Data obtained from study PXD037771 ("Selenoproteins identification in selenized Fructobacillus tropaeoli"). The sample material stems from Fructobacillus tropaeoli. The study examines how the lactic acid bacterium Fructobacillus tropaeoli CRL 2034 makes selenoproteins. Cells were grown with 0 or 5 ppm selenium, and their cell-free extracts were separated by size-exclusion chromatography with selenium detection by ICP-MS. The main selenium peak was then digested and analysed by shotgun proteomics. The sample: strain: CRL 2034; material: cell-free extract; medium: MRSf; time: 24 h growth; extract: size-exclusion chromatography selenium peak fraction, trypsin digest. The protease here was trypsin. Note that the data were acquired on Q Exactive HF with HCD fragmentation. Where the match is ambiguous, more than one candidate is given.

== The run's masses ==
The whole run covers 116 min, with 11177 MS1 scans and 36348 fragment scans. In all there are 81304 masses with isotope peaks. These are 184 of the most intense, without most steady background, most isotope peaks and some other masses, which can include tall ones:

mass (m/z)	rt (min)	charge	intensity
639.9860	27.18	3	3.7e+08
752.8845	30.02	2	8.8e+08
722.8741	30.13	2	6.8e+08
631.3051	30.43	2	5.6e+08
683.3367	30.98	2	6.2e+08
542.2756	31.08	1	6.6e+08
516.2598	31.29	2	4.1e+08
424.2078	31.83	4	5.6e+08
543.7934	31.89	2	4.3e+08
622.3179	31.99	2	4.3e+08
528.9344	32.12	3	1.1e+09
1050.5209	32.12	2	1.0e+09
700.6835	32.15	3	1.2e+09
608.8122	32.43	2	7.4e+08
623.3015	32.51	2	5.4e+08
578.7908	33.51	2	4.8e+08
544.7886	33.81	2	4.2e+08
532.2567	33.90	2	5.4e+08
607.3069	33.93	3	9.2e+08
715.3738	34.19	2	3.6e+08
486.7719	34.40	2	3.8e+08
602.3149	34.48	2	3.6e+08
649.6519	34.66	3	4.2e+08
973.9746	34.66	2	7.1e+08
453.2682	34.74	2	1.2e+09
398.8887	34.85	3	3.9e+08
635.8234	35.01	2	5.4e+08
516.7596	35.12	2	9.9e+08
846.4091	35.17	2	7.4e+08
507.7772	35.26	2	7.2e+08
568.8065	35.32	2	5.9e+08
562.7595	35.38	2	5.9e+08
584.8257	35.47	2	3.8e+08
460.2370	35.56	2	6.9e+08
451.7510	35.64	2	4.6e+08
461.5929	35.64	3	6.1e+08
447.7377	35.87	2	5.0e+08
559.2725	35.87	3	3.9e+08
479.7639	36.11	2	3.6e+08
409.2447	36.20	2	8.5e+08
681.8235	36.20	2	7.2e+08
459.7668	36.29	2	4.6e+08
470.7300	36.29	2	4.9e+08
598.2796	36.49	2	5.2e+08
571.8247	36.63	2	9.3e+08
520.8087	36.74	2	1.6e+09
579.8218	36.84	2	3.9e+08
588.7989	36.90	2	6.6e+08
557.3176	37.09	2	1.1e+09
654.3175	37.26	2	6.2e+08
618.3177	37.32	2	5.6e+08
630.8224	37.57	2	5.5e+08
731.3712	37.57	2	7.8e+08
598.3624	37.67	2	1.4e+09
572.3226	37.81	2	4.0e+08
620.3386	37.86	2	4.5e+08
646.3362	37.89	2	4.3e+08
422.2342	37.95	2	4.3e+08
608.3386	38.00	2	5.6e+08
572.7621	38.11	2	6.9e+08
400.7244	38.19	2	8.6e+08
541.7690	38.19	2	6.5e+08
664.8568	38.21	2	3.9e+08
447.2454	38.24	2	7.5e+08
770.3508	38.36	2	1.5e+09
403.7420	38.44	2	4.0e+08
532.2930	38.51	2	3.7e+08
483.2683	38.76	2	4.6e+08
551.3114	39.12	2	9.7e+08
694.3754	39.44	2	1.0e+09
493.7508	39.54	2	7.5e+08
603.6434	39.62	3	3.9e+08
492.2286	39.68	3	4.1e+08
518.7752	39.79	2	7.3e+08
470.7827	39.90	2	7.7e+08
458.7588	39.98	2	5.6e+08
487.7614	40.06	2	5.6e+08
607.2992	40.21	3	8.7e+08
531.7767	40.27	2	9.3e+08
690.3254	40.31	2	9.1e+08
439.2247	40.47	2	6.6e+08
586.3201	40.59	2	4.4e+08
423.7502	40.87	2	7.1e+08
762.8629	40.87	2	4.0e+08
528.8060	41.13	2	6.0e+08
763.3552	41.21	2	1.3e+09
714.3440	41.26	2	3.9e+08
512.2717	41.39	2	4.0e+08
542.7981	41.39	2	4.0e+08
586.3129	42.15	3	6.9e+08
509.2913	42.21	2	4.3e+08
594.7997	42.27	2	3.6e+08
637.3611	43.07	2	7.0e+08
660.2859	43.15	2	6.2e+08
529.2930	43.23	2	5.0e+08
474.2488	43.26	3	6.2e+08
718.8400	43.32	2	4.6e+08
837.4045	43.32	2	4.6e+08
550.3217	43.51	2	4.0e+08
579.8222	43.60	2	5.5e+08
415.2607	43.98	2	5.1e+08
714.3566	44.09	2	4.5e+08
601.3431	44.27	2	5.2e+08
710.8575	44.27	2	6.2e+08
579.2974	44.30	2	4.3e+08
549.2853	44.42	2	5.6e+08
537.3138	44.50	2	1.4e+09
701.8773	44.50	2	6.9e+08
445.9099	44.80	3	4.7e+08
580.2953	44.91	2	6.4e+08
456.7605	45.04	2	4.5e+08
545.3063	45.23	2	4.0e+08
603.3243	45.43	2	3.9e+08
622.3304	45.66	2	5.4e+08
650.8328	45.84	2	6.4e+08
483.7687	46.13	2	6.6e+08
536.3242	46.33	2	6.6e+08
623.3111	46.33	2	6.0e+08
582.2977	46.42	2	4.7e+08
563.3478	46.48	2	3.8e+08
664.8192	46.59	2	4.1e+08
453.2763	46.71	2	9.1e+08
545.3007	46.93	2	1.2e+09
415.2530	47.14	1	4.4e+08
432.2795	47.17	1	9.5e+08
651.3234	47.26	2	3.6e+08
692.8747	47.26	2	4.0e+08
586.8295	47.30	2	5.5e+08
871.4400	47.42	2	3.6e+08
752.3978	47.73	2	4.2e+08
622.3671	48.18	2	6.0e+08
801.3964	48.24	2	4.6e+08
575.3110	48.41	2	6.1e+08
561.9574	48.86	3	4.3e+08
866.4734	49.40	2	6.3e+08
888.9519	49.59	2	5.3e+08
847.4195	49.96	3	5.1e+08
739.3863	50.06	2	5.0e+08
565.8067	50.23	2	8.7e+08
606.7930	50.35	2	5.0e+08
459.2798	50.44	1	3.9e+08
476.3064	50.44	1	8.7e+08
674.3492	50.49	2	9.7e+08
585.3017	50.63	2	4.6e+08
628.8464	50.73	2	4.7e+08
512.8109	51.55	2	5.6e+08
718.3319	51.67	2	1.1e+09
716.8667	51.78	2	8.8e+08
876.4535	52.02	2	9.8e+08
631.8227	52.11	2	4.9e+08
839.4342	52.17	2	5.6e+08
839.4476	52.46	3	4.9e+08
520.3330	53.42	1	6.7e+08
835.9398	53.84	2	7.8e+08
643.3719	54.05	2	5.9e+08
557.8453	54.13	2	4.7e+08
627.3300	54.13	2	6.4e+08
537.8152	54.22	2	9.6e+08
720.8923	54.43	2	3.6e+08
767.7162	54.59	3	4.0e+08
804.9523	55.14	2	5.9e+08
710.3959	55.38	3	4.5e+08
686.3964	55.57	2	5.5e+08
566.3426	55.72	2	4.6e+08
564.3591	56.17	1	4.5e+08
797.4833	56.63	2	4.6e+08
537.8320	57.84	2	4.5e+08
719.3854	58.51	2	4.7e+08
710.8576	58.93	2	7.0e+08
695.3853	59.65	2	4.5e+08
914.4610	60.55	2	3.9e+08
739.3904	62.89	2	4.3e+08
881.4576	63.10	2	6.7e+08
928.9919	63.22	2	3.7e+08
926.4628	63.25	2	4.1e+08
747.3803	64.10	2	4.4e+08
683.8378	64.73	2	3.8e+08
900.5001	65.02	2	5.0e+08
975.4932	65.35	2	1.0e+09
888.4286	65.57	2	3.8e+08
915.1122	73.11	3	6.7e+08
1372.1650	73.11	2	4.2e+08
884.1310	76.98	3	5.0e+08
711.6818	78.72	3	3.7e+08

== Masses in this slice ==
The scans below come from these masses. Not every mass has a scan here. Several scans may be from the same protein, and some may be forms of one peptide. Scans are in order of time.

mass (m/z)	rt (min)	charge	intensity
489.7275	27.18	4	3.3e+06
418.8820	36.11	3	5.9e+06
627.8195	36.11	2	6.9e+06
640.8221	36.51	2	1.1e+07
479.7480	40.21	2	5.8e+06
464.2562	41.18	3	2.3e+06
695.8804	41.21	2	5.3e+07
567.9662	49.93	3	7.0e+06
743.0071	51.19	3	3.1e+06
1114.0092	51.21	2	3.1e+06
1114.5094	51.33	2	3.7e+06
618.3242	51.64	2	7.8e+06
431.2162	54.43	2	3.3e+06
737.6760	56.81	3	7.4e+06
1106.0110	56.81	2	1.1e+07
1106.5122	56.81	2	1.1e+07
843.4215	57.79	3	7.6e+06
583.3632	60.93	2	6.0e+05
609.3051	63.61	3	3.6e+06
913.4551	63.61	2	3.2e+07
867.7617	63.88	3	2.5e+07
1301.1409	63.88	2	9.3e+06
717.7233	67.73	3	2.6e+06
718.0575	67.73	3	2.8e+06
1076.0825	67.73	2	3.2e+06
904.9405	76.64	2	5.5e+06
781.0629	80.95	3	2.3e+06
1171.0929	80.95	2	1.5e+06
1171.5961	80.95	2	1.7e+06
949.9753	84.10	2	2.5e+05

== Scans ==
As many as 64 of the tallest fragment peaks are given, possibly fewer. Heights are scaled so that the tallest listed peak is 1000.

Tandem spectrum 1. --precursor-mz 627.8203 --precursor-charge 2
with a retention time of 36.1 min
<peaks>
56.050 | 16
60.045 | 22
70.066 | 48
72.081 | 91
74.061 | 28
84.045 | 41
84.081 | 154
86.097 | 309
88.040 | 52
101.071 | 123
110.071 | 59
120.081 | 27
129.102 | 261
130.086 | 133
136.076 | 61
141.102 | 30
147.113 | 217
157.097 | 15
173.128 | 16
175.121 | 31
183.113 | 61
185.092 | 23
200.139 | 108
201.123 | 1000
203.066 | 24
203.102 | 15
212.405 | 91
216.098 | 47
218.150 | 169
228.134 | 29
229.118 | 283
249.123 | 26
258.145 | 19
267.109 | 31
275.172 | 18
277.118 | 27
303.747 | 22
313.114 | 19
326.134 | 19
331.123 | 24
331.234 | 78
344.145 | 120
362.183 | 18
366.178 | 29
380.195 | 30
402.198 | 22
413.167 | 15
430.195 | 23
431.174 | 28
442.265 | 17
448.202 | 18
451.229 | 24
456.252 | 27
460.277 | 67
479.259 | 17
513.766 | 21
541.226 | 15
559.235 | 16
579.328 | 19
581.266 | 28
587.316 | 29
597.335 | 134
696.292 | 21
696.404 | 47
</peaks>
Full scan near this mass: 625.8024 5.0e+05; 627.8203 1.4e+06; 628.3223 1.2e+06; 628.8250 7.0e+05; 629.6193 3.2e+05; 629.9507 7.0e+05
Candidates:
#1 DLDSQVHEIAK (secure, 99%)
Protein: N5-carboxyaminoimidazole ribonucleotide synthase (purK, A0A3F3H3B2)
Fragment assignments: imm(S) (60.045), imm(V) (72.081), imm(E-H2O) (84.045), imm(K-NH3) (84.081), imm(L/I) (86.097), a1 (88.040), imm(Q) (101.071), imm(H) (110.071), y1-H2O (129.102), y1-NH3 (130.086), y1 (147.113), y2-H2O (200.139), a2 (201.123), internal DS (203.066), internal SQ (216.098), y2 (218.150), internal QV (228.134), b2 (229.118), internal HE (267.109), internal DSQ-H2O (313.114), b3-H2O (326.134), internal DSQ (331.123), y3 (331.234), b3 (344.145), internal HEI-H2O (362.183), internal VHE (366.178), internal HEI (380.195), b4-H2O (413.167), internal DSQV (430.195), b4 (431.174), y4-H2O (442.265), internal HEIA (451.229), y8++ (456.252), y4 (460.277), internal VHEI (479.259), y9++ (513.766), b5-H2O (541.226), b5 (559.235), y5-H2O (579.328), y5 (597.335), y6 (696.404)

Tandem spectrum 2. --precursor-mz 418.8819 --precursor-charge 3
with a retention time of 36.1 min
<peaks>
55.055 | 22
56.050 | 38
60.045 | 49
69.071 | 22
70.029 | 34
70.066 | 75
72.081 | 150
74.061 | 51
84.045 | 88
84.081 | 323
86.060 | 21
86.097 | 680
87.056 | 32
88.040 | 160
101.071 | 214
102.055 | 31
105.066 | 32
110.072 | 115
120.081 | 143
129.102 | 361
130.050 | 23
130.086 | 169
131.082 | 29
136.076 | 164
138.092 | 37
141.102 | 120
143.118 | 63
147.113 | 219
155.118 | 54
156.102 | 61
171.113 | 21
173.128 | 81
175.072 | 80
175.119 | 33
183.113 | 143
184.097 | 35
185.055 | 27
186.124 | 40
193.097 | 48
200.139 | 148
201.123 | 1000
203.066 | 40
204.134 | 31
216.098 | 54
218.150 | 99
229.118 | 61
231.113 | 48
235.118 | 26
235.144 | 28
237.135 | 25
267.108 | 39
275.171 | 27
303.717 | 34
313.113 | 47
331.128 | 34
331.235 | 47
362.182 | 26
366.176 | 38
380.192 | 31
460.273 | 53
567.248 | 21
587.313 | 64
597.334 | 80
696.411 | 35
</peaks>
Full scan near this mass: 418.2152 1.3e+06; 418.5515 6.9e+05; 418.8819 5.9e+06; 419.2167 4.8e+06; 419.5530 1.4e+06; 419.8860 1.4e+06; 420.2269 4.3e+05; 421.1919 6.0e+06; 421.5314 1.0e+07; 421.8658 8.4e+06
The same neutral mass as scan 1, in a different charge state and at about the same time. Recurring here: scan 1's b2, y1, y2, y3, y4, y5 and y6.
Candidates:
#1 DLDSQVHEIAK (secure, 99%)
Protein: N5-carboxyaminoimidazole ribonucleotide synthase (purK, A0A3F3H3B2)
Fragment assignments: imm(S) (60.045), imm(V) (72.081), y1++ (74.061), imm(E-H2O) (84.045), imm(K-NH3) (84.081), imm(L/I) (86.097), a1 (88.040), imm(Q) (101.071), imm(E) (102.055), imm(H) (110.072), y1-H2O (129.102), y1-NH3 (130.086), y1 (147.113), internal DS-CO (175.072), internal DS-H2O (185.055), y2-H2O (200.139), a2 (201.123), internal DS (203.066), internal SQ (216.098), y2 (218.150), b2 (229.118), internal VH (237.135), internal HE (267.108), internal DSQ-H2O (313.113), internal DSQ (331.128), y3 (331.235), internal HEI-H2O (362.182), internal VHE (366.176), internal HEI (380.192), y4 (460.273), y5 (597.334), y6 (696.411)

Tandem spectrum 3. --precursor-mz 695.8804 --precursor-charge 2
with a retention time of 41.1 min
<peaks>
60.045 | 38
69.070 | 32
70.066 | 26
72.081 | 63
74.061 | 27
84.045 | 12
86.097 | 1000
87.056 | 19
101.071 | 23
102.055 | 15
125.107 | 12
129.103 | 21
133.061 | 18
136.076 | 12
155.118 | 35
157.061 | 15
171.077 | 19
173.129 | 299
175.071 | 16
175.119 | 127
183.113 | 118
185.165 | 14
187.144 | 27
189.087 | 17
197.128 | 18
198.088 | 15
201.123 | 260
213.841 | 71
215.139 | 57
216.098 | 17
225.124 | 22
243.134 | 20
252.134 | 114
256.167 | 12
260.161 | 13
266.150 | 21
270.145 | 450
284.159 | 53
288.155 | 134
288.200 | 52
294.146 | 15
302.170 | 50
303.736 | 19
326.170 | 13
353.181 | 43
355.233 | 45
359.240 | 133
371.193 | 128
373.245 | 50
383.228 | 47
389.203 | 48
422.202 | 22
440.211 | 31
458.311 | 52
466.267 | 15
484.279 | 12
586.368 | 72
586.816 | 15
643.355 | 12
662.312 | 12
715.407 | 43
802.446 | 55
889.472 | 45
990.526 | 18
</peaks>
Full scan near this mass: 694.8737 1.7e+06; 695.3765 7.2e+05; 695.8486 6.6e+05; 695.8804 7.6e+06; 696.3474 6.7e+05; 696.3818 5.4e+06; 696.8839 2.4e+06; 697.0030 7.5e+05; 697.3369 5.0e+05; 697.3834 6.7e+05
Candidates:
#1 ISSLTSSEQVALR (secure, 99%)
Protein: Contains 4VR domain (FTRO_0013440, A0A3F3H134)
Fragment assignments: imm(S) (60.045), imm(V) (72.081), imm(T) (74.061), imm(E-H2O) (84.045), imm(L/I) (86.097), imm(Q) (101.071), imm(E) (102.055), internal SS-H2O (157.061), internal TS-H2O (171.077), a2 (173.129), internal SS (175.071), y1 (175.119), b2-H2O (183.113), internal LT-CO (187.144), internal TS (189.087), internal LT-H2O (197.128), b2 (201.123), internal LT (215.139), a3 (260.161), b3-H2O (270.145), internal SLT-H2O (284.159), b3 (288.155), y2 (288.200), internal SLT (302.170), y3 (359.240), b4-H2O (383.228), internal SSLT (389.203), y4 (458.311), b5-H2O (484.279), y5 (586.368), y11-H2O++ (586.816), y6 (715.407), y7 (802.446), y8 (889.472), y9 (990.526)

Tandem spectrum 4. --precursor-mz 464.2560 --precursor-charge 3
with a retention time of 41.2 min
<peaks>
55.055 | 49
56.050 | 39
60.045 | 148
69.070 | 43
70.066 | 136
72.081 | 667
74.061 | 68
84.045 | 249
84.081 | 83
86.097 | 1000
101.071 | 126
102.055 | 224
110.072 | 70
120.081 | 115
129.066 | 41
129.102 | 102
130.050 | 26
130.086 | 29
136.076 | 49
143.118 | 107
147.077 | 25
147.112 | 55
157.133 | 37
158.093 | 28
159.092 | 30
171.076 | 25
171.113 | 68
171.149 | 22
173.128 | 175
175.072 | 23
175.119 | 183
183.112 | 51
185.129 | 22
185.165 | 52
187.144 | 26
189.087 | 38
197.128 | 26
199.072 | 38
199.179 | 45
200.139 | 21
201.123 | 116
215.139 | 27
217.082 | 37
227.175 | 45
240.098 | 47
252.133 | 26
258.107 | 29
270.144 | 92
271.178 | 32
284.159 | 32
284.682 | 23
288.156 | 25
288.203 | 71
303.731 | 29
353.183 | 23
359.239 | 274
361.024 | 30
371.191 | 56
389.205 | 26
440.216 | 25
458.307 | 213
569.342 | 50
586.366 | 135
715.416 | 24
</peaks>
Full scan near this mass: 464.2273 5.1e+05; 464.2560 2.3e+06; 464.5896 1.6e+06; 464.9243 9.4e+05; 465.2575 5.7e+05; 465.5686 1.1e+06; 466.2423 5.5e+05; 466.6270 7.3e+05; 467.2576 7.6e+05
The same neutral mass as scan 3, at another charge and at about the same time. Recurring here: that scan's b2, b3, y1, y2, y3, y4 and y5.
Candidates:
#1 ISSLTSSEQVALR (secure, 98%)
Protein: Contains 4VR domain (FTRO_0013440, A0A3F3H134)
Fragment assignments: imm(S) (60.045), imm(V) (72.081), imm(T) (74.061), imm(E-H2O) (84.045), imm(L/I) (86.097), imm(Q) (101.071), imm(E) (102.055), internal VA-CO (143.118), internal SS-CO (147.077), internal AL-CO (157.133), y1-NH3 (158.093), internal TS-H2O (171.076), internal VA (171.113), a2 (173.128), internal SS (175.072), y1 (175.119), b2-H2O (183.112), internal AL (185.129), internal LT-CO (187.144), internal TS (189.087), internal LT-H2O (197.128), internal SE-H2O (199.072), b2 (201.123), internal LT (215.139), internal SE (217.082), internal EQ-H2O (240.098), internal EQ (258.107), b3-H2O (270.144), y2-NH3 (271.178), b3 (288.156), y2 (288.203), y3 (359.239), internal SSLT (389.205), y4 (458.307), y5-NH3 (569.342), y5 (586.366)

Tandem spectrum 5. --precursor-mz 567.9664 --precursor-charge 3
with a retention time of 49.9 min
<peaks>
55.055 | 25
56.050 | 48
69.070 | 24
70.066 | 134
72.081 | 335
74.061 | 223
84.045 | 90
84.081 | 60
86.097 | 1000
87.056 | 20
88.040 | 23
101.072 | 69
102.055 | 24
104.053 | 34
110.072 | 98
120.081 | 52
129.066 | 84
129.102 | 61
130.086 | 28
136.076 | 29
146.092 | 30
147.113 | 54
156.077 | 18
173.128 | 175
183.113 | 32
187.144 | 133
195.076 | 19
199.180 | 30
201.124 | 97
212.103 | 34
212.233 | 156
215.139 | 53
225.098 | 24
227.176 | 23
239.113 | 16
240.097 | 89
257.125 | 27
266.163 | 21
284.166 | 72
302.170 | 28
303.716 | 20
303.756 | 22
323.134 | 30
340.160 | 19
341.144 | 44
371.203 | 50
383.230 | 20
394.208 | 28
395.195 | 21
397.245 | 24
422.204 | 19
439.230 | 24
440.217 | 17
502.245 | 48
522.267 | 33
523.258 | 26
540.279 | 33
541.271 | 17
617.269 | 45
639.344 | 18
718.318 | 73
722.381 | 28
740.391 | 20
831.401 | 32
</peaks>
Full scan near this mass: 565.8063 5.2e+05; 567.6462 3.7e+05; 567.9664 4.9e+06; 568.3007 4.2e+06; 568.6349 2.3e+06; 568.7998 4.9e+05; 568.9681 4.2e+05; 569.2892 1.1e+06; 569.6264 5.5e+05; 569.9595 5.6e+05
Candidates:
#1 QQTVTVTILTDMSHK (secure, 99%)
Protein: Contains 4VR domain (FTRO_0013440, A0A3F3H134)
Fragment assignments: imm(V) (72.081), y1++ (74.061), imm(Q-NH3) (84.045), imm(K-NH3) (84.081), imm(L/I) (86.097), imm(D) (88.040), a1 (101.072), imm(M) (104.053), imm(H) (110.072), y1-H2O (129.102), y1-NH3 (130.086), y1 (147.113), internal TV-CO (173.128), internal TV-H2O (183.113), internal TI-CO (187.144), internal IL-CO (199.180), internal TV (201.124), internal TI (215.139), internal SH (225.098), internal IL (227.176), b2-H2O (239.113), b2-NH3 (240.097), b2 (257.125), y2-H2O (266.163), y2 (284.166), internal TVT (302.170), b3-H2O (340.160), b3-NH3 (341.144), y3 (371.203), b4-H2O (439.230), b4-NH3 (440.217), y4 (502.245), b5-H2O (540.279), y5 (617.269), b6-H2O (639.344), y6 (718.318), b7-H2O (740.391), y7 (831.401)

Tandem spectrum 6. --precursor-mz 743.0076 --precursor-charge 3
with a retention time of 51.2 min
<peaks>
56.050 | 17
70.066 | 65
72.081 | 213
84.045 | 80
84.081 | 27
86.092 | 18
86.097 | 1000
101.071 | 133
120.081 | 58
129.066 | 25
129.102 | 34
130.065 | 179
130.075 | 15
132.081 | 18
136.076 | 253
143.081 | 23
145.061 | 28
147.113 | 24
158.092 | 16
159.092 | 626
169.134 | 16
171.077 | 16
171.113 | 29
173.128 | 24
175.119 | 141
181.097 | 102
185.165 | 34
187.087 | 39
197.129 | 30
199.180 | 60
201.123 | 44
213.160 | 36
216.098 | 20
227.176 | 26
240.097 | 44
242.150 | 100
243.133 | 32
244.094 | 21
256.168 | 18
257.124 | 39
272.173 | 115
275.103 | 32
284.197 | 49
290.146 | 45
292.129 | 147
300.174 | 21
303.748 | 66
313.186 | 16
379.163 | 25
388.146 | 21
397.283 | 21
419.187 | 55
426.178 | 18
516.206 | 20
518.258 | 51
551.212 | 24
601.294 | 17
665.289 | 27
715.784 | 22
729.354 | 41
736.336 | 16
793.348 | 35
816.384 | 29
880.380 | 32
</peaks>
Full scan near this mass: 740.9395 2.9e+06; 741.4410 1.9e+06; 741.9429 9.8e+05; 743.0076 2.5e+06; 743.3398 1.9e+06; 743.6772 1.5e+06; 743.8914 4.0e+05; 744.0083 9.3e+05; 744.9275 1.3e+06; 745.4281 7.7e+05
Candidates:
#1 YQSGDQQQWLLSGAM[Oxidation]VEDR (secure, 99%)
Protein: Contains 4VR domain (FTRO_0013440, A0A3F3H134)
Fragment assignments: imm(V) (72.081), imm(E-H2O) (84.045), imm(L/I) (86.097), imm(Q) (101.071), internal GA (129.066), imm(Y) (136.076), internal SG (145.061), y1-NH3 (158.092), imm(W) (159.092), internal LS-CO (173.128), y1 (175.119), internal LL-CO (199.180), internal LS (201.123), internal QS (216.098), internal LL (227.176), internal DQ (244.094), internal QQ (257.124), b2-NH3 (275.103), y2 (290.146), b2 (292.129), b3 (379.163), internal QSGD (388.146), y3 (419.187), y4 (518.258), b5 (551.212), y5-CH4SO (601.294), y5 (665.289), y7-CH4SO (729.354), y6 (736.336), y7 (793.348), y8-CH4SO (816.384), y8 (880.380)

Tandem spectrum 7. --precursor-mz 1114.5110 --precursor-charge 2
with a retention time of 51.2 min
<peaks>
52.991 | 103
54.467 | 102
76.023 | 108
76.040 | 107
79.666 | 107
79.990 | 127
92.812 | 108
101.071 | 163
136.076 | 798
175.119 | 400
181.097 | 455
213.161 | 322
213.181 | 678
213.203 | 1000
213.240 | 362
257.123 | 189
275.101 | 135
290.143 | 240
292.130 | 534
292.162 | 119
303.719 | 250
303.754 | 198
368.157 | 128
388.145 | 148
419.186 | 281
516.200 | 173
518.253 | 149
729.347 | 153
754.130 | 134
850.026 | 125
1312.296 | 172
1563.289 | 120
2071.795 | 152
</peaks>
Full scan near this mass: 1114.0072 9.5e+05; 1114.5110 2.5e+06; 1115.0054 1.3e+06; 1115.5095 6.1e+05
Candidates:
#1 YQSGDQQQWLLSGAM[Oxidation]VEDR at M+1 (favoured, 80%)
Protein: Contains 4VR domain (FTRO_0013440, A0A3F3H134), if the peptide is right
Fragment assignments: imm(Q) (101.071), imm(Y) (136.076), y1 (175.119), b2-NH3 (275.101), y2 (290.143), b2 (292.130), internal QSGD (388.145), y3 (419.186), y4 (518.253), y7-CH4SO (729.347)

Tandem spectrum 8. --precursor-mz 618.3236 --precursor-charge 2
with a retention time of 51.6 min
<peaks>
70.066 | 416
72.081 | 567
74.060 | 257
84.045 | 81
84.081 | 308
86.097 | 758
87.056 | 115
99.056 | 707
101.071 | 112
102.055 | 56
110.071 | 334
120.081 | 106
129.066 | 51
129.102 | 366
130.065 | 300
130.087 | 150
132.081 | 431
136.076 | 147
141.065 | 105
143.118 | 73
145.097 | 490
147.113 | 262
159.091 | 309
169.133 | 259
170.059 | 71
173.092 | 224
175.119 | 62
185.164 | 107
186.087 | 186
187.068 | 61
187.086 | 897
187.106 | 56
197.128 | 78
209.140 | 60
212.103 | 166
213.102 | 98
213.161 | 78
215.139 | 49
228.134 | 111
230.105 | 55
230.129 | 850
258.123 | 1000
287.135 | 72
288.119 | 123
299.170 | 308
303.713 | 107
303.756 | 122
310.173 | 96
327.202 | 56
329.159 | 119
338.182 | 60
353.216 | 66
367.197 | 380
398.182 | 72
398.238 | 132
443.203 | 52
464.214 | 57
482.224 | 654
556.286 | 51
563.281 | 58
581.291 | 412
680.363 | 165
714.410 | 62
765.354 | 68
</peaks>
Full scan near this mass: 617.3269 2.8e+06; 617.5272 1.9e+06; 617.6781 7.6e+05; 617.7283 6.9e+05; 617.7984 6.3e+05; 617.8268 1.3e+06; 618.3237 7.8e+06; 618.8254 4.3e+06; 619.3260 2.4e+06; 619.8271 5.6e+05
Candidates: unidentified

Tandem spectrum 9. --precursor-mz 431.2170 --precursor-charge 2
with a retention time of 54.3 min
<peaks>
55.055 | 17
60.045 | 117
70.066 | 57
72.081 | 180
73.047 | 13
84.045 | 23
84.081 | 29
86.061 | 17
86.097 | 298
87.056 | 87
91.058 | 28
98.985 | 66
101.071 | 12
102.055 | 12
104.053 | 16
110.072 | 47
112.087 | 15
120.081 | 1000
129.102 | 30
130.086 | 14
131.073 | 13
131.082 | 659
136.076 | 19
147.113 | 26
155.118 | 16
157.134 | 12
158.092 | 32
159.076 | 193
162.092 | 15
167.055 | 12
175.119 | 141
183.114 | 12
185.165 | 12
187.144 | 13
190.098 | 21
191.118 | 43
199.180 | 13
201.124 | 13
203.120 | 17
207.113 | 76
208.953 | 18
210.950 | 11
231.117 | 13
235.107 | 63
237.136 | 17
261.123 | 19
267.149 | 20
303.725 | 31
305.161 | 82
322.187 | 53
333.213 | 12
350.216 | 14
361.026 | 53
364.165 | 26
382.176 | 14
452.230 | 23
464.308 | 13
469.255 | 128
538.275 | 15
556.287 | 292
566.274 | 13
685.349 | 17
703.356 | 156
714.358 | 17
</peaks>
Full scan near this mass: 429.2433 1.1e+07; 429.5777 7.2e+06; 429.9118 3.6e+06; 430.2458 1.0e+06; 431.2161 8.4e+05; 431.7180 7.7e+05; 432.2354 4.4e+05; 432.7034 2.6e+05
Candidates:
#1 SAFSFFR (secure, 99%)
Protein: Contains 4VR domain (FTRO_0013440, A0A3F3H134)
Fragment assignments: a1 (60.045), imm(R-NH3) (112.087), imm(F) (120.081), a2 (131.082), y1-NH3 (158.092), b2 (159.076), y1 (175.119), internal FS-CO (207.113), internal FS (235.107), y2-NH3 (305.161), y2 (322.187), internal FSF-H2O (364.165), internal FSF (382.176), y3-NH3 (452.230), y3 (469.255), y4-H2O (538.275), y4 (556.287), y5-H2O (685.349), y5 (703.356)

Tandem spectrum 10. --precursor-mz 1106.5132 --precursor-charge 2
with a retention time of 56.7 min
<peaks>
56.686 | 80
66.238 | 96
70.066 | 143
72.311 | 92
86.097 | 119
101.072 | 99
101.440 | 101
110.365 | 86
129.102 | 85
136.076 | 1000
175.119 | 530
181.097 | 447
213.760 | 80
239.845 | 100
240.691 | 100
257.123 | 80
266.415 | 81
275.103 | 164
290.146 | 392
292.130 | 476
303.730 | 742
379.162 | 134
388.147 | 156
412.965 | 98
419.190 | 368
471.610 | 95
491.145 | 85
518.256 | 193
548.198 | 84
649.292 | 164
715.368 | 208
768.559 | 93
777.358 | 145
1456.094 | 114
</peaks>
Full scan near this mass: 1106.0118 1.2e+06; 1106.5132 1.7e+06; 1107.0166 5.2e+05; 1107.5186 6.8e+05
Candidates:
#1 YQSGDQQQWLLSGAMVEDR at M+1 (probable, 90%)
Protein: Contains 4VR domain (FTRO_0013440, A0A3F3H134)
Fragment assignments: imm(L/I) (86.097), imm(Q) (101.072), imm(Y) (136.076), y1 (175.119), internal QQ (257.123), b2-NH3 (275.103), y2 (290.146), b2 (292.130), b3 (379.162), internal QSGD (388.147), y3 (419.190), y4 (518.256), y5 (649.292), y7 (777.358)

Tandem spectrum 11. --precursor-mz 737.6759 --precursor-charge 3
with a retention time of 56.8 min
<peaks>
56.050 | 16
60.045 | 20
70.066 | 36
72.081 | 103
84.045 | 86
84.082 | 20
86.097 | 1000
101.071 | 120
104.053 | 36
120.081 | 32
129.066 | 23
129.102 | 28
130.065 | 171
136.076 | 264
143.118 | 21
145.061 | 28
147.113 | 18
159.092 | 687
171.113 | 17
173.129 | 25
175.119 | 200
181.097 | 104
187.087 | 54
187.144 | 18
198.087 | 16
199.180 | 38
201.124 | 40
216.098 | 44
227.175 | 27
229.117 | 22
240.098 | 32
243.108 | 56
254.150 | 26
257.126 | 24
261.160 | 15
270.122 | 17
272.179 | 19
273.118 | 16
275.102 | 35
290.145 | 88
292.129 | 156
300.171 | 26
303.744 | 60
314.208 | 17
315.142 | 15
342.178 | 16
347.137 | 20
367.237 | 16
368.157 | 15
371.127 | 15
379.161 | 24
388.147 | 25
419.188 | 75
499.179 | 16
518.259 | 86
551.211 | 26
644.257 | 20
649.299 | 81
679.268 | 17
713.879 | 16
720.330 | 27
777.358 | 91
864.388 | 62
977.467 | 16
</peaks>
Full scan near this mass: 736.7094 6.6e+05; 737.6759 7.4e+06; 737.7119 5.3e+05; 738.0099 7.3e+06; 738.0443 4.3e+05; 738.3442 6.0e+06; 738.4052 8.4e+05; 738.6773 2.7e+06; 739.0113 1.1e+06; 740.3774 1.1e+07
Compared with scan 6, this peptide measures about 16.00 Da lighter. Recurring here: that scan's b2, b3, b5, y1, y2, y3 and y4. Moved by the same mass: that scan's y5 to 649.299, y6 to 720.330, y7 to 777.358, y8 to 864.388.
Candidates:
#1 YQSGDQQQWLLSGAMVEDR (secure, 99%)
Protein: Contains 4VR domain (FTRO_0013440, A0A3F3H134)
Fragment assignments: imm(S) (60.045), imm(V) (72.081), imm(E-H2O) (84.045), imm(L/I) (86.097), imm(Q) (101.071), imm(M) (104.053), internal GA (129.066), imm(Y) (136.076), internal SG (145.061), imm(W) (159.092), internal LS-CO (173.129), y1 (175.119), internal QS-H2O (198.087), internal LL-CO (199.180), internal LS (201.124), internal QS (216.098), internal LL (227.175), internal VE (229.117), internal QQ (257.126), y2-NH3 (273.118), b2-NH3 (275.102), y2 (290.145), b2 (292.129), internal WL (300.171), internal LLS (314.208), internal QW (315.142), internal SGAM (347.137), b3 (379.161), internal QSGD (388.147), y3 (419.188), y4 (518.259), b5 (551.211), y5 (649.299), b6 (679.268), y6 (720.330), y7 (777.358), y8 (864.388), y9 (977.467)

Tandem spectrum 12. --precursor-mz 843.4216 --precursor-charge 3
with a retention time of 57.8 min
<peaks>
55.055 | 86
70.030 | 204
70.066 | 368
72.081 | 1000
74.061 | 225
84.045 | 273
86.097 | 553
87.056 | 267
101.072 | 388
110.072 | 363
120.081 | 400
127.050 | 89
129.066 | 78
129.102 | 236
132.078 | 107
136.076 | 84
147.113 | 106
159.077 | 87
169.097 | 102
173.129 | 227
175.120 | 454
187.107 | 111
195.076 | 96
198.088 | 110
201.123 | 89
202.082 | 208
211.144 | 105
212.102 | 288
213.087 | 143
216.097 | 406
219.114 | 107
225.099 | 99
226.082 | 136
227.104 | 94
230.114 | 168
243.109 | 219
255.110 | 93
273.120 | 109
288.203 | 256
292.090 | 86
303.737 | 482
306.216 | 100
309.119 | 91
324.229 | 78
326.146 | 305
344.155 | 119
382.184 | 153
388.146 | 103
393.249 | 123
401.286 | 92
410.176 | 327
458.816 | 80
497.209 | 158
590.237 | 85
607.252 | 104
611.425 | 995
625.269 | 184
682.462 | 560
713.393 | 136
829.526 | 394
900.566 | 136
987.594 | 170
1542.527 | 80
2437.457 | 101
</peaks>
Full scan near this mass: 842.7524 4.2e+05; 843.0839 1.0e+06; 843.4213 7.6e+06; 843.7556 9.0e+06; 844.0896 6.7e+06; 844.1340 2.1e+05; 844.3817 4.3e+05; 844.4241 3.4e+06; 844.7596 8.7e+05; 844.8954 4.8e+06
Candidates:
#1 SNAHSQSNN[Deamidated]GTNQTVSAFAPLLLR (uncertain, 55%)
#2 SNAHSQSNNGTN[Deamidated]QTVSAFAPLLLR (outside chance, 15%)
#3 SNAHSQSN[Deamidated]NGTNQTVSAFAPLLLR (outside chance, 10%)
#4 SNAHSQSNNGTNQ[Deamidated]TVSAFAPLLLR (outside chance, 5%)
Protein: Contains 4VR domain (FTRO_0013440, A0A3F3H134)
Fragment assignments (first sequence): imm(P) (70.066), imm(V) (72.081), imm(T) (74.061), imm(Q-NH3) (84.045), imm(L/I) (86.097), imm(N) (87.056), imm(Q) (101.072), imm(H) (110.072), imm(F) (120.081), internal GT (159.077), internal AP (169.097), internal TV-CO (173.129), y1 (175.120), internal VS (187.107), internal SQ-H2O (198.088), internal TV (201.123), b2 (202.082), internal PL (211.144), internal QT-H2O (212.102), internal SQ (216.097), internal AF (219.114), internal HS (225.099), internal QT (230.114), internal NQ (243.109), b3-H2O (255.110), b3 (273.120), y2 (288.203), y5++ (306.216), internal PLL (324.229), internal TNQ-H2O (326.146), internal TNQ (344.155), a4 (382.184), internal NN[Deamidated]GT (388.146), y3 (401.286), b4 (410.176), b5 (497.209), y5 (611.425), b6 (625.269), y6 (682.462), y7 (829.526), y8 (900.566), y9 (987.594)

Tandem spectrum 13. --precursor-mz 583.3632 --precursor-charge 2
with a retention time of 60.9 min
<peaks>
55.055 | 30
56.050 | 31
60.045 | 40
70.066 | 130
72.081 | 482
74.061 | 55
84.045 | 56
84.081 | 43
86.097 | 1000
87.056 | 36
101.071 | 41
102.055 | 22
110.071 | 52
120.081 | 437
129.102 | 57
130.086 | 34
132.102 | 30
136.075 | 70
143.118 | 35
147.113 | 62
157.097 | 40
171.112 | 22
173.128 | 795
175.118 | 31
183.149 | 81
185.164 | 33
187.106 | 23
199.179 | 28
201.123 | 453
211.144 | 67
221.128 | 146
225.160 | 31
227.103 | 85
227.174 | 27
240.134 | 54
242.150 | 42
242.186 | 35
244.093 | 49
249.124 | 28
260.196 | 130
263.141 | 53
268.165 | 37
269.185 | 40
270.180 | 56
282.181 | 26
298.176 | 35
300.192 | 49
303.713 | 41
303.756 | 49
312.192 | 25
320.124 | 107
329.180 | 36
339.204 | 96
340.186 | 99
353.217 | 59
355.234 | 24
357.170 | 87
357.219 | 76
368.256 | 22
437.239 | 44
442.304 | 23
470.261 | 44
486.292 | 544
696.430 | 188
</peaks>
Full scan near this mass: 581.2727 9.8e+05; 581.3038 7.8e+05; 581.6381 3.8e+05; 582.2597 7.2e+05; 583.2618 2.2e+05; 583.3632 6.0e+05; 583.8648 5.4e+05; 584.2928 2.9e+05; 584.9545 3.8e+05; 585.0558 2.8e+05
Candidates:
#1 SIVGLPIPEIK (secure, 99%)
Protein: N5-carboxyaminoimidazole ribonucleotide synthase (purK, A0A3F3H3B2)
Fragment assignments: a1 (60.045), imm(P) (70.066), imm(V) (72.081), imm(E-H2O) (84.045), imm(K-NH3) (84.081), imm(L/I) (86.097), imm(E) (102.055), y1-H2O (129.102), y1-NH3 (130.086), internal GL-CO (143.118), y1 (147.113), internal VG (157.097), internal GL (171.112), a2 (173.128), internal LP-CO (183.149), b2 (201.123), internal LP (211.144), internal PE (227.103), y2-H2O (242.186), y2 (260.196), internal GLP (268.165), internal IVG (270.180), b3-H2O (282.181), b3 (300.192), b4-H2O (339.204), internal IPE (340.186), internal PIPE (437.239), y4 (486.292), y6 (696.430)

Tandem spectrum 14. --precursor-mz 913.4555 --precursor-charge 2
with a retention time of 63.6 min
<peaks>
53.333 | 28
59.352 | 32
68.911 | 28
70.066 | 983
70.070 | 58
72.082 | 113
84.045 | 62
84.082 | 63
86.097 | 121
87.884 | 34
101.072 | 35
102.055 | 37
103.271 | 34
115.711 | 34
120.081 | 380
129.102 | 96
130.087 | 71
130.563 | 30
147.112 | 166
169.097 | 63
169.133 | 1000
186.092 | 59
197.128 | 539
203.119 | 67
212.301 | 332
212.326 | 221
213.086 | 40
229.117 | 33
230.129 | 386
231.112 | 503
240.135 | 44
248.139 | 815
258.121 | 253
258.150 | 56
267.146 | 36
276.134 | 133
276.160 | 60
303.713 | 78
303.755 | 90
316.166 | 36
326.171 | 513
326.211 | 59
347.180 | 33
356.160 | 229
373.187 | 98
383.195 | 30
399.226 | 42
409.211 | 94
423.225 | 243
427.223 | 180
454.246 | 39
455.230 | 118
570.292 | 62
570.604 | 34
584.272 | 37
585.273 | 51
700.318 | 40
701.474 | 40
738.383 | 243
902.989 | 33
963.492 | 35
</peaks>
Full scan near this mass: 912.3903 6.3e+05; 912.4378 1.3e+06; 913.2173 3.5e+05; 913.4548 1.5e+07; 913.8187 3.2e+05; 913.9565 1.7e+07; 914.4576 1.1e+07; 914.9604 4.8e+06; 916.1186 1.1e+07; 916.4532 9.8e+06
Candidates:
#1 QFPVETSADLPAFFEK (probable, 90%)
Protein: Contains 4VR domain (FTRO_0013440, A0A3F3H134)
Fragment assignments: imm(P) (70.066), imm(V) (72.082), imm(E-H2O) (84.045), imm(K-NH3) (84.082), imm(L/I) (86.097), a1 (101.072), imm(E) (102.055), imm(F) (120.081), y1-H2O (129.102), y1-NH3 (130.087), y1 (147.112), internal PA (169.097), internal PV-CO (169.133), internal PV (197.128), internal VE (229.117), a2 (248.139), b2-H2O (258.121), b2 (276.134), internal PAF (316.166), internal PVE (326.171), b3-NH3 (356.160), b3 (373.187), y3 (423.225), b4-H2O (454.246), b4-NH3 (455.230), y4 (570.292), b5-NH3 (584.272), y6 (738.383)

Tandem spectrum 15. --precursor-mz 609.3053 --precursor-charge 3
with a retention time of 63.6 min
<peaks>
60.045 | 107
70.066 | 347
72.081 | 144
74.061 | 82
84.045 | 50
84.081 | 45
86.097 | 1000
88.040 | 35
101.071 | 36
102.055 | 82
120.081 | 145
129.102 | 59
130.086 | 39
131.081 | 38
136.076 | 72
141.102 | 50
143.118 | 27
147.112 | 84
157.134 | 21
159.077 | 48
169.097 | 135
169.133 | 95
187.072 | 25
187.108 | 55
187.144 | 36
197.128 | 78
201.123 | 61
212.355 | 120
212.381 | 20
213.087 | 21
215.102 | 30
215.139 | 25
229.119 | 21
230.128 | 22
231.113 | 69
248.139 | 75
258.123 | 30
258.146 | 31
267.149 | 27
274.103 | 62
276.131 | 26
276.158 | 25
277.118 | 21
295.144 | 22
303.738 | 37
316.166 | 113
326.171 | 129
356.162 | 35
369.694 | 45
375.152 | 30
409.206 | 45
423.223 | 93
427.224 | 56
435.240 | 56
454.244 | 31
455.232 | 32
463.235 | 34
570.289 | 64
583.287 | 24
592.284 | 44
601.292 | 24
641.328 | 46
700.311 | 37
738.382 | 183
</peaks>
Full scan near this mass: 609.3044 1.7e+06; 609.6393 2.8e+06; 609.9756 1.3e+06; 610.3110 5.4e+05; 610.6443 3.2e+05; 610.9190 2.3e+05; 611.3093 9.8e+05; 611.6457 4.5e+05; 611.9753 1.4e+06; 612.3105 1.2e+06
Same neutral mass as scan 14, at another charge and at about the same time. Recurring here: scan 14's b2, y1, y3, y4 and y6.
Candidates:
#1 QFPVETSADLPAFFEK (secure, 99%)
Protein: Contains 4VR domain (FTRO_0013440, A0A3F3H134)
Fragment assignments: imm(S) (60.045), imm(P) (70.066), imm(V) (72.081), y1++ (74.061), imm(E-H2O) (84.045), imm(K-NH3) (84.081), imm(L/I) (86.097), imm(D) (88.040), a1 (101.071), imm(E) (102.055), imm(F) (120.081), y1-H2O (129.102), y1-NH3 (130.086), internal SA-CO (131.081), internal PA-CO (141.102), y1 (147.112), internal SA (159.077), internal PA (169.097), internal PV-CO (169.133), internal AD (187.072), internal PV (197.128), internal VE-CO (201.123), internal VE (229.119), a2 (248.139), b2-H2O (258.123), y2-H2O (258.146), internal FF-CO (267.149), internal SAD (274.103), b2 (276.131), y2 (276.158), internal FE (277.118), internal FF (295.144), internal PAF (316.166), internal PVE (326.171), b3-NH3 (356.162), y6++ (369.694), internal TSAD (375.152), y3 (423.223), b4-H2O (454.244), b4-NH3 (455.232), internal PAFF (463.235), y4 (570.289), b5-H2O (583.287), b5 (601.292), y5 (641.328), y6 (738.382)

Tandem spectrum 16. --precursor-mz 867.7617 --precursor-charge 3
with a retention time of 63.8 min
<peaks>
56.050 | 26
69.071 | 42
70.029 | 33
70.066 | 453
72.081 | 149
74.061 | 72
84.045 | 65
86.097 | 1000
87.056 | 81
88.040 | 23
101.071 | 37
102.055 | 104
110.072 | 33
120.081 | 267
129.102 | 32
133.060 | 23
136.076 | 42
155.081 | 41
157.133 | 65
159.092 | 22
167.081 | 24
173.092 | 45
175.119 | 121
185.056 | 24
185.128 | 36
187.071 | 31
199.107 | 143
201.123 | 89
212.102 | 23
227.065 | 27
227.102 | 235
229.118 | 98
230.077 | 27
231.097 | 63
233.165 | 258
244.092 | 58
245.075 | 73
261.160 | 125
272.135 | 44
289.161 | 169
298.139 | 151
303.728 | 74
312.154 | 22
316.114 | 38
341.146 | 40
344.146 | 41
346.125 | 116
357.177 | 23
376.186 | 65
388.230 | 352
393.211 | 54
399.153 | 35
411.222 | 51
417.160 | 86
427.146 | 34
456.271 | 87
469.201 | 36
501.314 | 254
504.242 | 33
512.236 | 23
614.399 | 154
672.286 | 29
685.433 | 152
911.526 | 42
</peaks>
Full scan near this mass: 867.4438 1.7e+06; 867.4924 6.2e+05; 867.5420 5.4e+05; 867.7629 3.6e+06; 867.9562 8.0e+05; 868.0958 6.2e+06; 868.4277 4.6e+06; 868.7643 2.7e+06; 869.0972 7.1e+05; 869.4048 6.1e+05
Candidates:
#1 FLDQGEEIATEDIDNPEALIVNR (probable, 90%)
Protein: Contains 4VR domain (FTRO_0013440, A0A3F3H134)
Fragment assignments: imm(P) (70.066), imm(V) (72.081), imm(T) (74.061), imm(E-H2O) (84.045), imm(L/I) (86.097), imm(N) (87.056), imm(D) (88.040), imm(Q) (101.071), imm(E) (102.055), imm(F) (120.081), internal AT-H2O (155.081), internal IA-CO (157.133), internal AT (173.092), y1 (175.119), internal IA (185.128), internal GE (187.071), internal PE-CO (199.107), internal LD-CO (201.123), internal NP (212.102), internal ED-H2O (227.065), internal PE (227.102), internal LD (229.118), internal DN (230.077), internal TE (231.097), a2 (233.165), internal DQ (244.092), internal ED (245.075), b2 (261.160), y2-NH3 (272.135), y2 (289.161), internal PEA (298.139), internal GEE (316.114), internal NPE (341.146), internal DID (344.146), internal TED (346.125), internal LDQ (357.177), b3 (376.186), y3 (388.230), internal PEAL (411.222), internal ATED (417.160), y8++ (456.271), y4 (501.314), b4 (504.242), y5 (614.399), y6 (685.433), y8 (911.526)

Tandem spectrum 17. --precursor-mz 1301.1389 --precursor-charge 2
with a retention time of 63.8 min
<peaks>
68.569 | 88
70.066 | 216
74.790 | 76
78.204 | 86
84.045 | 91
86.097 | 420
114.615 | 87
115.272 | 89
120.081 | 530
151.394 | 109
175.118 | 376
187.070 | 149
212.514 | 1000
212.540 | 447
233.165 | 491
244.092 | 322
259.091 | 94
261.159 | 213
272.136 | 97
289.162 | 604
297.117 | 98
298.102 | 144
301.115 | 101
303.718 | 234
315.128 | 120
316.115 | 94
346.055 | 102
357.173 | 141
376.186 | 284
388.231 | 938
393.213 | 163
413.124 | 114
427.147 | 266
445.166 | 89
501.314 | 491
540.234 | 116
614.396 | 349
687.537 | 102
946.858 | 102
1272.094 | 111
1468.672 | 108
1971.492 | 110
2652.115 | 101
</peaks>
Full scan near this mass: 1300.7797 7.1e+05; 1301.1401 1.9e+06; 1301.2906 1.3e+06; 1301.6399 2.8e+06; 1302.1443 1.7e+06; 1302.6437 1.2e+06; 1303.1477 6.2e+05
The same neutral mass as scan 16, in a different charge state and at about the same time. Recurring here: scan 16's b2, b3, y1, y2, y3, y4 and y5.
Candidates:
#1 FLDQGEEIATEDIDNPEALIVNR (probable, 90%)
Protein: Contains 4VR domain (FTRO_0013440, A0A3F3H134)
Fragment assignments: imm(P) (70.066), imm(E-H2O) (84.045), imm(L/I) (86.097), imm(F) (120.081), y1 (175.118), internal GE (187.070), a2 (233.165), internal DQ (244.092), internal EE (259.091), b2 (261.159), y2-NH3 (272.136), y2 (289.162), internal QGE-H2O (297.117), internal GEE-H2O (298.102), internal DQG (301.115), internal QGE (315.128), internal GEE (316.115), internal LDQ (357.173), b3 (376.186), y3 (388.231), y4 (501.314), y5 (614.396)

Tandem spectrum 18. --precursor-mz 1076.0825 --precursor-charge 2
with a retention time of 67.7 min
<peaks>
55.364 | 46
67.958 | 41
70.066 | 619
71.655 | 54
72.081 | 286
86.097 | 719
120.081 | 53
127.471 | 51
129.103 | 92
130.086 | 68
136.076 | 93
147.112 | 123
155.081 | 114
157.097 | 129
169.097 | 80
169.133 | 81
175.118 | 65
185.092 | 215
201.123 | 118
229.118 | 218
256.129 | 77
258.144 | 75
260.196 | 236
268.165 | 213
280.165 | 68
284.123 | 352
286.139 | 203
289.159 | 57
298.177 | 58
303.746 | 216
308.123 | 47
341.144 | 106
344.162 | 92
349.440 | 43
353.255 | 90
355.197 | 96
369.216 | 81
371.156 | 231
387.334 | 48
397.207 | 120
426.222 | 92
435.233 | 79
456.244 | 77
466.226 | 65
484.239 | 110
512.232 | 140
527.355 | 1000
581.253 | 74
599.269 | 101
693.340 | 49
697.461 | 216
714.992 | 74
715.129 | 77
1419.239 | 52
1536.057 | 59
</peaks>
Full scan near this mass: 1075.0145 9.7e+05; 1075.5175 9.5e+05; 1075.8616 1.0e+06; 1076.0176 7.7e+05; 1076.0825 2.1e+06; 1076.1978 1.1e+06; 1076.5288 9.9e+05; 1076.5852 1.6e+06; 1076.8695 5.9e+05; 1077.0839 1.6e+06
Candidates:
#1 VESPADLDQAVTEVGLPGILK (probable, 90%)
Protein: N5-carboxyaminoimidazole ribonucleotide synthase (purK, A0A3F3H3B2)
Fragment assignments: imm(P) (70.066), imm(V) (72.081), imm(L/I) (86.097), y1-H2O (129.103), y1-NH3 (130.086), y1 (147.112), internal PG (155.081), internal VG (157.097), internal PA (169.097), internal SP (185.092), a2 (201.123), b2 (229.118), internal SPA (256.129), y2 (260.196), internal GLP (268.165), internal PAD (284.123), internal EVG (286.139), internal SPAD (371.156), internal PADL (397.207), a5 (456.244), b5-H2O (466.226), b5 (484.239), internal PADLD (512.232), y5 (527.355), b6-H2O (581.253), b6 (599.269), y7 (697.461)

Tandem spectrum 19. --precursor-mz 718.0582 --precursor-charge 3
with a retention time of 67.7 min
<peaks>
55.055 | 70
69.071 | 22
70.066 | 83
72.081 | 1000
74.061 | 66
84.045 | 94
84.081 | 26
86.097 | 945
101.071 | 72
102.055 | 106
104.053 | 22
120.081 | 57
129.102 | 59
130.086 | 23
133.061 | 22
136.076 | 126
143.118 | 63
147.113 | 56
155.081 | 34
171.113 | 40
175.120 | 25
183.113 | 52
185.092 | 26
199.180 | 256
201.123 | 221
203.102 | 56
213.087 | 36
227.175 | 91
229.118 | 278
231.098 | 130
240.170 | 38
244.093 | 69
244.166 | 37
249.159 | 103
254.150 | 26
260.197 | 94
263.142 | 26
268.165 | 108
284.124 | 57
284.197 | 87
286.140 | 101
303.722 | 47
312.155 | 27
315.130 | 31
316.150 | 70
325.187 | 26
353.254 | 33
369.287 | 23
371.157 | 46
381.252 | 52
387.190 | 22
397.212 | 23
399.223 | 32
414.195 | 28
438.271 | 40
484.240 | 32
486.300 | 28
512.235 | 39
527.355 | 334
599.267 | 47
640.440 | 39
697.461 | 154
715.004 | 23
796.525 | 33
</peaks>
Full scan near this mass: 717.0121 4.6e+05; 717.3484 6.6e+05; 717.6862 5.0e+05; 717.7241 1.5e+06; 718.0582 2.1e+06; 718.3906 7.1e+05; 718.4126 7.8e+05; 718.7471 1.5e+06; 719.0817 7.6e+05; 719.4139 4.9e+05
Candidates:
#1 VESPADLDQAVTEVGLPGILK at M+1 (secure, 99%)
Protein: N5-carboxyaminoimidazole ribonucleotide synthase (purK, A0A3F3H3B2)
Fragment assignments: imm(P) (70.066), imm(V) (72.081), y1++ (74.061), imm(E-H2O) (84.045), imm(K-NH3) (84.081), imm(L/I) (86.097), imm(Q) (101.071), imm(E) (102.055), y1-H2O (129.102), y1-NH3 (130.086), internal AV-CO (143.118), y1 (147.113), internal PG (155.081), internal AV (171.113), internal SP (185.092), internal IL-CO (199.180), a2 (201.123), internal TE-CO (203.102), internal TE-H2O (213.087), internal IL (227.175), b2 (229.118), internal TE (231.098), internal DQ (244.093), y2 (260.197), internal GLP (268.165), internal PAD (284.124), internal GIL (284.197), internal EVG (286.140), internal DQA (315.130), b3 (316.150), internal GLPG (325.187), internal SPAD (371.157), internal LPGI (381.252), internal TEVG (387.190), internal EVGL (399.223), b5 (484.240), internal PADLD (512.235), y5 (527.355), b6 (599.267), y6 (640.440), y7 (697.461), y8 (796.525)

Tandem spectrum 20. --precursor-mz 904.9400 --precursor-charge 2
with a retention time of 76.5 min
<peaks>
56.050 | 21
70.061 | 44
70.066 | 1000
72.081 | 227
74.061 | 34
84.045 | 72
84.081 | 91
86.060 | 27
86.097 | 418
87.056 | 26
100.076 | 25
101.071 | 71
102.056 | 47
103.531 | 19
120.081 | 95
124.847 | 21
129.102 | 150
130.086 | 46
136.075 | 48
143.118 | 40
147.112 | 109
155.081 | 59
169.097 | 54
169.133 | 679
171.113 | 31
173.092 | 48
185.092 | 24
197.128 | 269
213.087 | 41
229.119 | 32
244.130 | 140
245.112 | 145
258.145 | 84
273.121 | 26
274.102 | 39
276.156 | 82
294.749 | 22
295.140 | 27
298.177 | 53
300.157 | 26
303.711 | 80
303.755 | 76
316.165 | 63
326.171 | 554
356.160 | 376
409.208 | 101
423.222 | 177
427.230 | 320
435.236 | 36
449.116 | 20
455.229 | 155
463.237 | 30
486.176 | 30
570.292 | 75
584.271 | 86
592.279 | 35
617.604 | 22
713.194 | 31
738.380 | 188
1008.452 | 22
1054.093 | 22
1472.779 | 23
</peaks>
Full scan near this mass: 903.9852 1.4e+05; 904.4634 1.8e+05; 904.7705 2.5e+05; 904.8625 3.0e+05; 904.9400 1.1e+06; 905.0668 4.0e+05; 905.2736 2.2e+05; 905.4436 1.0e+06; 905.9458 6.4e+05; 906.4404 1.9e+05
Compared with scan 15, this peptide measures about 17.03 Da lighter. Shared peaks include scan 15's y1, y2, y3, y4 and y6. Moved by the same mass: that scan's b5 to 584.271.
Candidates:
#1 [Gln->pyro-Glu]-QFPVETSADLPAFFEK (secure, 99%)
Protein: Contains 4VR domain (FTRO_0013440, A0A3F3H134)
Fragment assignments: imm(P) (70.066), imm(V) (72.081), imm(T) (74.061), a1 (84.045), imm(K-NH3) (84.081), imm(L/I) (86.097), imm(Q) (101.071), imm(E) (102.056), imm(F) (120.081), y1-H2O (129.102), y1-NH3 (130.086), y1 (147.112), internal PA (169.097), internal PV-CO (169.133), internal PV (197.128), internal VE (229.119), y2-H2O (258.145), internal SAD (274.102), y2 (276.156), internal ADL (300.157), internal PAF (316.165), internal PVE (326.171), b3 (356.160), y3 (423.222), a4 (427.230), b4 (455.229), y4 (570.292), b5 (584.271), internal PAFFE (592.279), y6 (738.380)

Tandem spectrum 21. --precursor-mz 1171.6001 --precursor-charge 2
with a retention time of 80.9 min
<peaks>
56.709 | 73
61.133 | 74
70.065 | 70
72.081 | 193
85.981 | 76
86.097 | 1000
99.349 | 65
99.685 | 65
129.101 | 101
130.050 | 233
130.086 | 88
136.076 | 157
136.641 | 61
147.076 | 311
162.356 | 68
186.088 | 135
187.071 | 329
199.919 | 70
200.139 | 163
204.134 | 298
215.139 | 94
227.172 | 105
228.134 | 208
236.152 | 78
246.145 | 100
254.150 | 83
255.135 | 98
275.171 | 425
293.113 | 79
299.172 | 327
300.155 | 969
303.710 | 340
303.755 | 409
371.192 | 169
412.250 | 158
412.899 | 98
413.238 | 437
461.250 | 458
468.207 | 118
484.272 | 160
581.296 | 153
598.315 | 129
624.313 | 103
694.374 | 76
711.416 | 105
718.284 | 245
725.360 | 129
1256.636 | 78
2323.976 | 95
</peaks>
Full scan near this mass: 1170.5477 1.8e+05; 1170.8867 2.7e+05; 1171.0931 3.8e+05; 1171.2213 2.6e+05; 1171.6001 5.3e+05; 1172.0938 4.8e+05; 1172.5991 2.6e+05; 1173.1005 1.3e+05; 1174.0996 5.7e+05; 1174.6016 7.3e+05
Candidates:
#1 DALLANILTDDYANITYWAGK at M+1 (probable, 85%)
Protein: Contains 4VR domain (FTRO_0013440, A0A3F3H134)
Fragment assignments: imm(L/I) (86.097), y1-H2O (129.101), y1-NH3 (130.086), imm(Y) (136.076), internal AN (186.088), b2 (187.071), internal NI-CO (200.139), y2 (204.134), internal LT (215.139), internal NI (228.134), y3 (275.171), internal LAN (299.172), b3 (300.155), b4 (413.238), y4 (461.250), b5 (484.272), b6-NH3 (581.296), b6 (598.315), y5 (624.313), b7-NH3 (694.374), y6 (725.360)

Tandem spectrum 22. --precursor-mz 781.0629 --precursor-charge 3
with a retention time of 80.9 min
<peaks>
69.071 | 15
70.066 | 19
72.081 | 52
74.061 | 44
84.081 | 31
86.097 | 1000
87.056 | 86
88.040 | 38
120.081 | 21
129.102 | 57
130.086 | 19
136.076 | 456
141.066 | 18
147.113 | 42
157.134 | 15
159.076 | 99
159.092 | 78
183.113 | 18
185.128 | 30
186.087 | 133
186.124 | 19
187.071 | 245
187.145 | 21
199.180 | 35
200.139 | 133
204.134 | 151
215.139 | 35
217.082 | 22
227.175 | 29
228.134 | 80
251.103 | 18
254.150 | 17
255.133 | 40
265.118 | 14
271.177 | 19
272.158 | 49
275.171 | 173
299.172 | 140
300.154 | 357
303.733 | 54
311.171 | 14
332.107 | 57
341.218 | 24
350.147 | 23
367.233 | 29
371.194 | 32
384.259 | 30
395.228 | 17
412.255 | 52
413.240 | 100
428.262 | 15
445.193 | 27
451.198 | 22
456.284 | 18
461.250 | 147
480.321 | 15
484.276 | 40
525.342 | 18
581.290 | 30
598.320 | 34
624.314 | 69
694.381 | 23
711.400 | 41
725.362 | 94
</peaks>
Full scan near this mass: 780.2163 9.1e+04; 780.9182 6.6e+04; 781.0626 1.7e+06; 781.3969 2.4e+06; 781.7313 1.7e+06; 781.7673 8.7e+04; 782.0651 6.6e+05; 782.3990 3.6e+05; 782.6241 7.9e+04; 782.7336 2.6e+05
Candidates:
#1 DALLANILTDDYANITYWAGK (secure, 99%)
Protein: Contains 4VR domain (FTRO_0013440, A0A3F3H134)
Fragment assignments: y1++ (74.061), imm(K-NH3) (84.081), imm(L/I) (86.097), imm(N) (87.056), a1 (88.040), y1-H2O (129.102), y1-NH3 (130.086), imm(Y) (136.076), y1 (147.113), internal AL-CO (157.134), a2 (159.076), imm(W) (159.092), internal AL (185.128), internal AN (186.087), y2-H2O (186.124), b2 (187.071), internal LT-CO (187.145), internal LL-CO (199.180), internal NI-CO (200.139), y2 (204.134), internal LT (215.139), internal TD (217.082), internal LL (227.175), internal NI (228.134), internal TY (265.118), a3 (272.158), y3 (275.171), internal LAN (299.172), b3 (300.154), internal TDD (332.107), internal NIL (341.218), internal YW (350.147), b4-H2O (395.228), internal LLAN (412.255), b4 (413.240), internal LTDD (445.193), internal TYW (451.198), a5 (456.284), y4 (461.250), b5 (484.276), b6-NH3 (581.290), b6 (598.320), y5 (624.314), b7-NH3 (694.381), b7 (711.400), y6 (725.362)

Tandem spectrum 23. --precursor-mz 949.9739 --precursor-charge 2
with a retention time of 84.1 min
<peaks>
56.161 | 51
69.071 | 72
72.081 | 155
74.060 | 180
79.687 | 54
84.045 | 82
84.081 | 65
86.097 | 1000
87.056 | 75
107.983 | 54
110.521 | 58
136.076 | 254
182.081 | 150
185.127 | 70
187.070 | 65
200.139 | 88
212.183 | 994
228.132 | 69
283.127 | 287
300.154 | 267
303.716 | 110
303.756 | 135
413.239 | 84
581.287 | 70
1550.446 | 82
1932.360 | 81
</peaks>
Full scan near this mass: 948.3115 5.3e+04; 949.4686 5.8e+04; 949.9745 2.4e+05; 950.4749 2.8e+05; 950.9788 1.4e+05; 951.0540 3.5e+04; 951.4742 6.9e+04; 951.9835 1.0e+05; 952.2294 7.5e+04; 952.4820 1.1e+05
Relative to scan 22, the neutral mass is about 442.23 Da lighter. Shared peaks include scan 22's b2, b3 and b4. Shifted by that mass: scan 22's y5 to 182.081 (y1 here), y6 to 283.127 (y2 here).
Candidates:
#1 DALLANILTDDYANITY (probable, 90%)
Protein: Contains 4VR domain (FTRO_0013440, A0A3F3H134)
Fragment assignments: imm(T) (74.060), imm(L/I) (86.097), imm(N) (87.056), imm(Y) (136.076), y1 (182.081), internal AL (185.127), b2 (187.070), internal NI-CO (200.139), internal NI (228.132), y2 (283.127), b3 (300.154), b4 (413.239), y5 (581.287)

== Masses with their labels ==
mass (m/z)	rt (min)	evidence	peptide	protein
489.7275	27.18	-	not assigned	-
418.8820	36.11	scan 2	DLDSQVHEIAK	purK
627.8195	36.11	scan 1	DLDSQVHEIAK	purK
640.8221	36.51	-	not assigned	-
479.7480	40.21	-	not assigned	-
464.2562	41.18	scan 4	ISSLTSSEQVALR	Contains 4VR domain (A0A3F3H134)
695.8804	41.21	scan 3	ISSLTSSEQVALR	Contains 4VR domain (A0A3F3H134)
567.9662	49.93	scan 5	QQTVTVTILTDMSHK	Contains 4VR domain (A0A3F3H134)
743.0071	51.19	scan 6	YQSGDQQQWLLSGAM[Oxidation]VEDR	Contains 4VR domain (A0A3F3H134)
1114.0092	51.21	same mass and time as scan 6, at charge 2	YQSGDQQQWLLSGAM[Oxidation]VEDR	Contains 4VR domain (A0A3F3H134)
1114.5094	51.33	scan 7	YQSGDQQQWLLSGAM[Oxidation]VEDR at M+1 (uncertain)	Contains 4VR domain (A0A3F3H134), if the peptide is right
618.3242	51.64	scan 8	not assigned	-
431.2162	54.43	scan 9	SAFSFFR	Contains 4VR domain (A0A3F3H134)
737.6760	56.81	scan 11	YQSGDQQQWLLSGAMVEDR	Contains 4VR domain (A0A3F3H134)
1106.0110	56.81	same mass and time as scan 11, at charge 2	YQSGDQQQWLLSGAMVEDR	Contains 4VR domain (A0A3F3H134)
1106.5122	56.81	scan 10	YQSGDQQQWLLSGAMVEDR at M+1	Contains 4VR domain (A0A3F3H134)
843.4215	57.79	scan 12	SNAHSQSNN[Deamidated]GTNQTVSAFAPLLLR (uncertain)	Contains 4VR domain (A0A3F3H134)
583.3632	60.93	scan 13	SIVGLPIPEIK	purK
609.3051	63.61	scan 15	QFPVETSADLPAFFEK	Contains 4VR domain (A0A3F3H134)
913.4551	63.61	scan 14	QFPVETSADLPAFFEK	Contains 4VR domain (A0A3F3H134)
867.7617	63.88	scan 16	FLDQGEEIATEDIDNPEALIVNR	Contains 4VR domain (A0A3F3H134)
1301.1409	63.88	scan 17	FLDQGEEIATEDIDNPEALIVNR	Contains 4VR domain (A0A3F3H134)
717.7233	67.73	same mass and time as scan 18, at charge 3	VESPADLDQAVTEVGLPGILK	purK
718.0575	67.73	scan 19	VESPADLDQAVTEVGLPGILK at M+1	purK
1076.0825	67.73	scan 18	VESPADLDQAVTEVGLPGILK	purK
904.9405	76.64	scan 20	[Gln->pyro-Glu]-QFPVETSADLPAFFEK	Contains 4VR domain (A0A3F3H134)
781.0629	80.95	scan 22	DALLANILTDDYANITYWAGK	Contains 4VR domain (A0A3F3H134)
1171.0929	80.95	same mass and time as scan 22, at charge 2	DALLANILTDDYANITYWAGK	Contains 4VR domain (A0A3F3H134)
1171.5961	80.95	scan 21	DALLANILTDDYANITYWAGK at M+1	Contains 4VR domain (A0A3F3H134)
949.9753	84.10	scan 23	DALLANILTDDYANITY	Contains 4VR domain (A0A3F3H134)

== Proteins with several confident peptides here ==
- Scans 1, 2, 13, 18 and 19: 3 peptides of N5-carboxyaminoimidazole ribonucleotide synthase (purK, A0A3F3H3B2). These scans cover residues 130-150, 233-243 and 299-309 of its 374 residues.
- Scans 3, 4, 5, 6, 9, 10, 11, 12, 14, 15, 16, 17, 20, 21, 22 and 23: 9 peptides of Contains 4VR domain (FTRO_0013440, A0A3F3H134). These scans cover residues 2-46, 51-66, 76-94, 132-159, 162-184 and 288-294 of its 375 residues. Scan 7 may belong here too.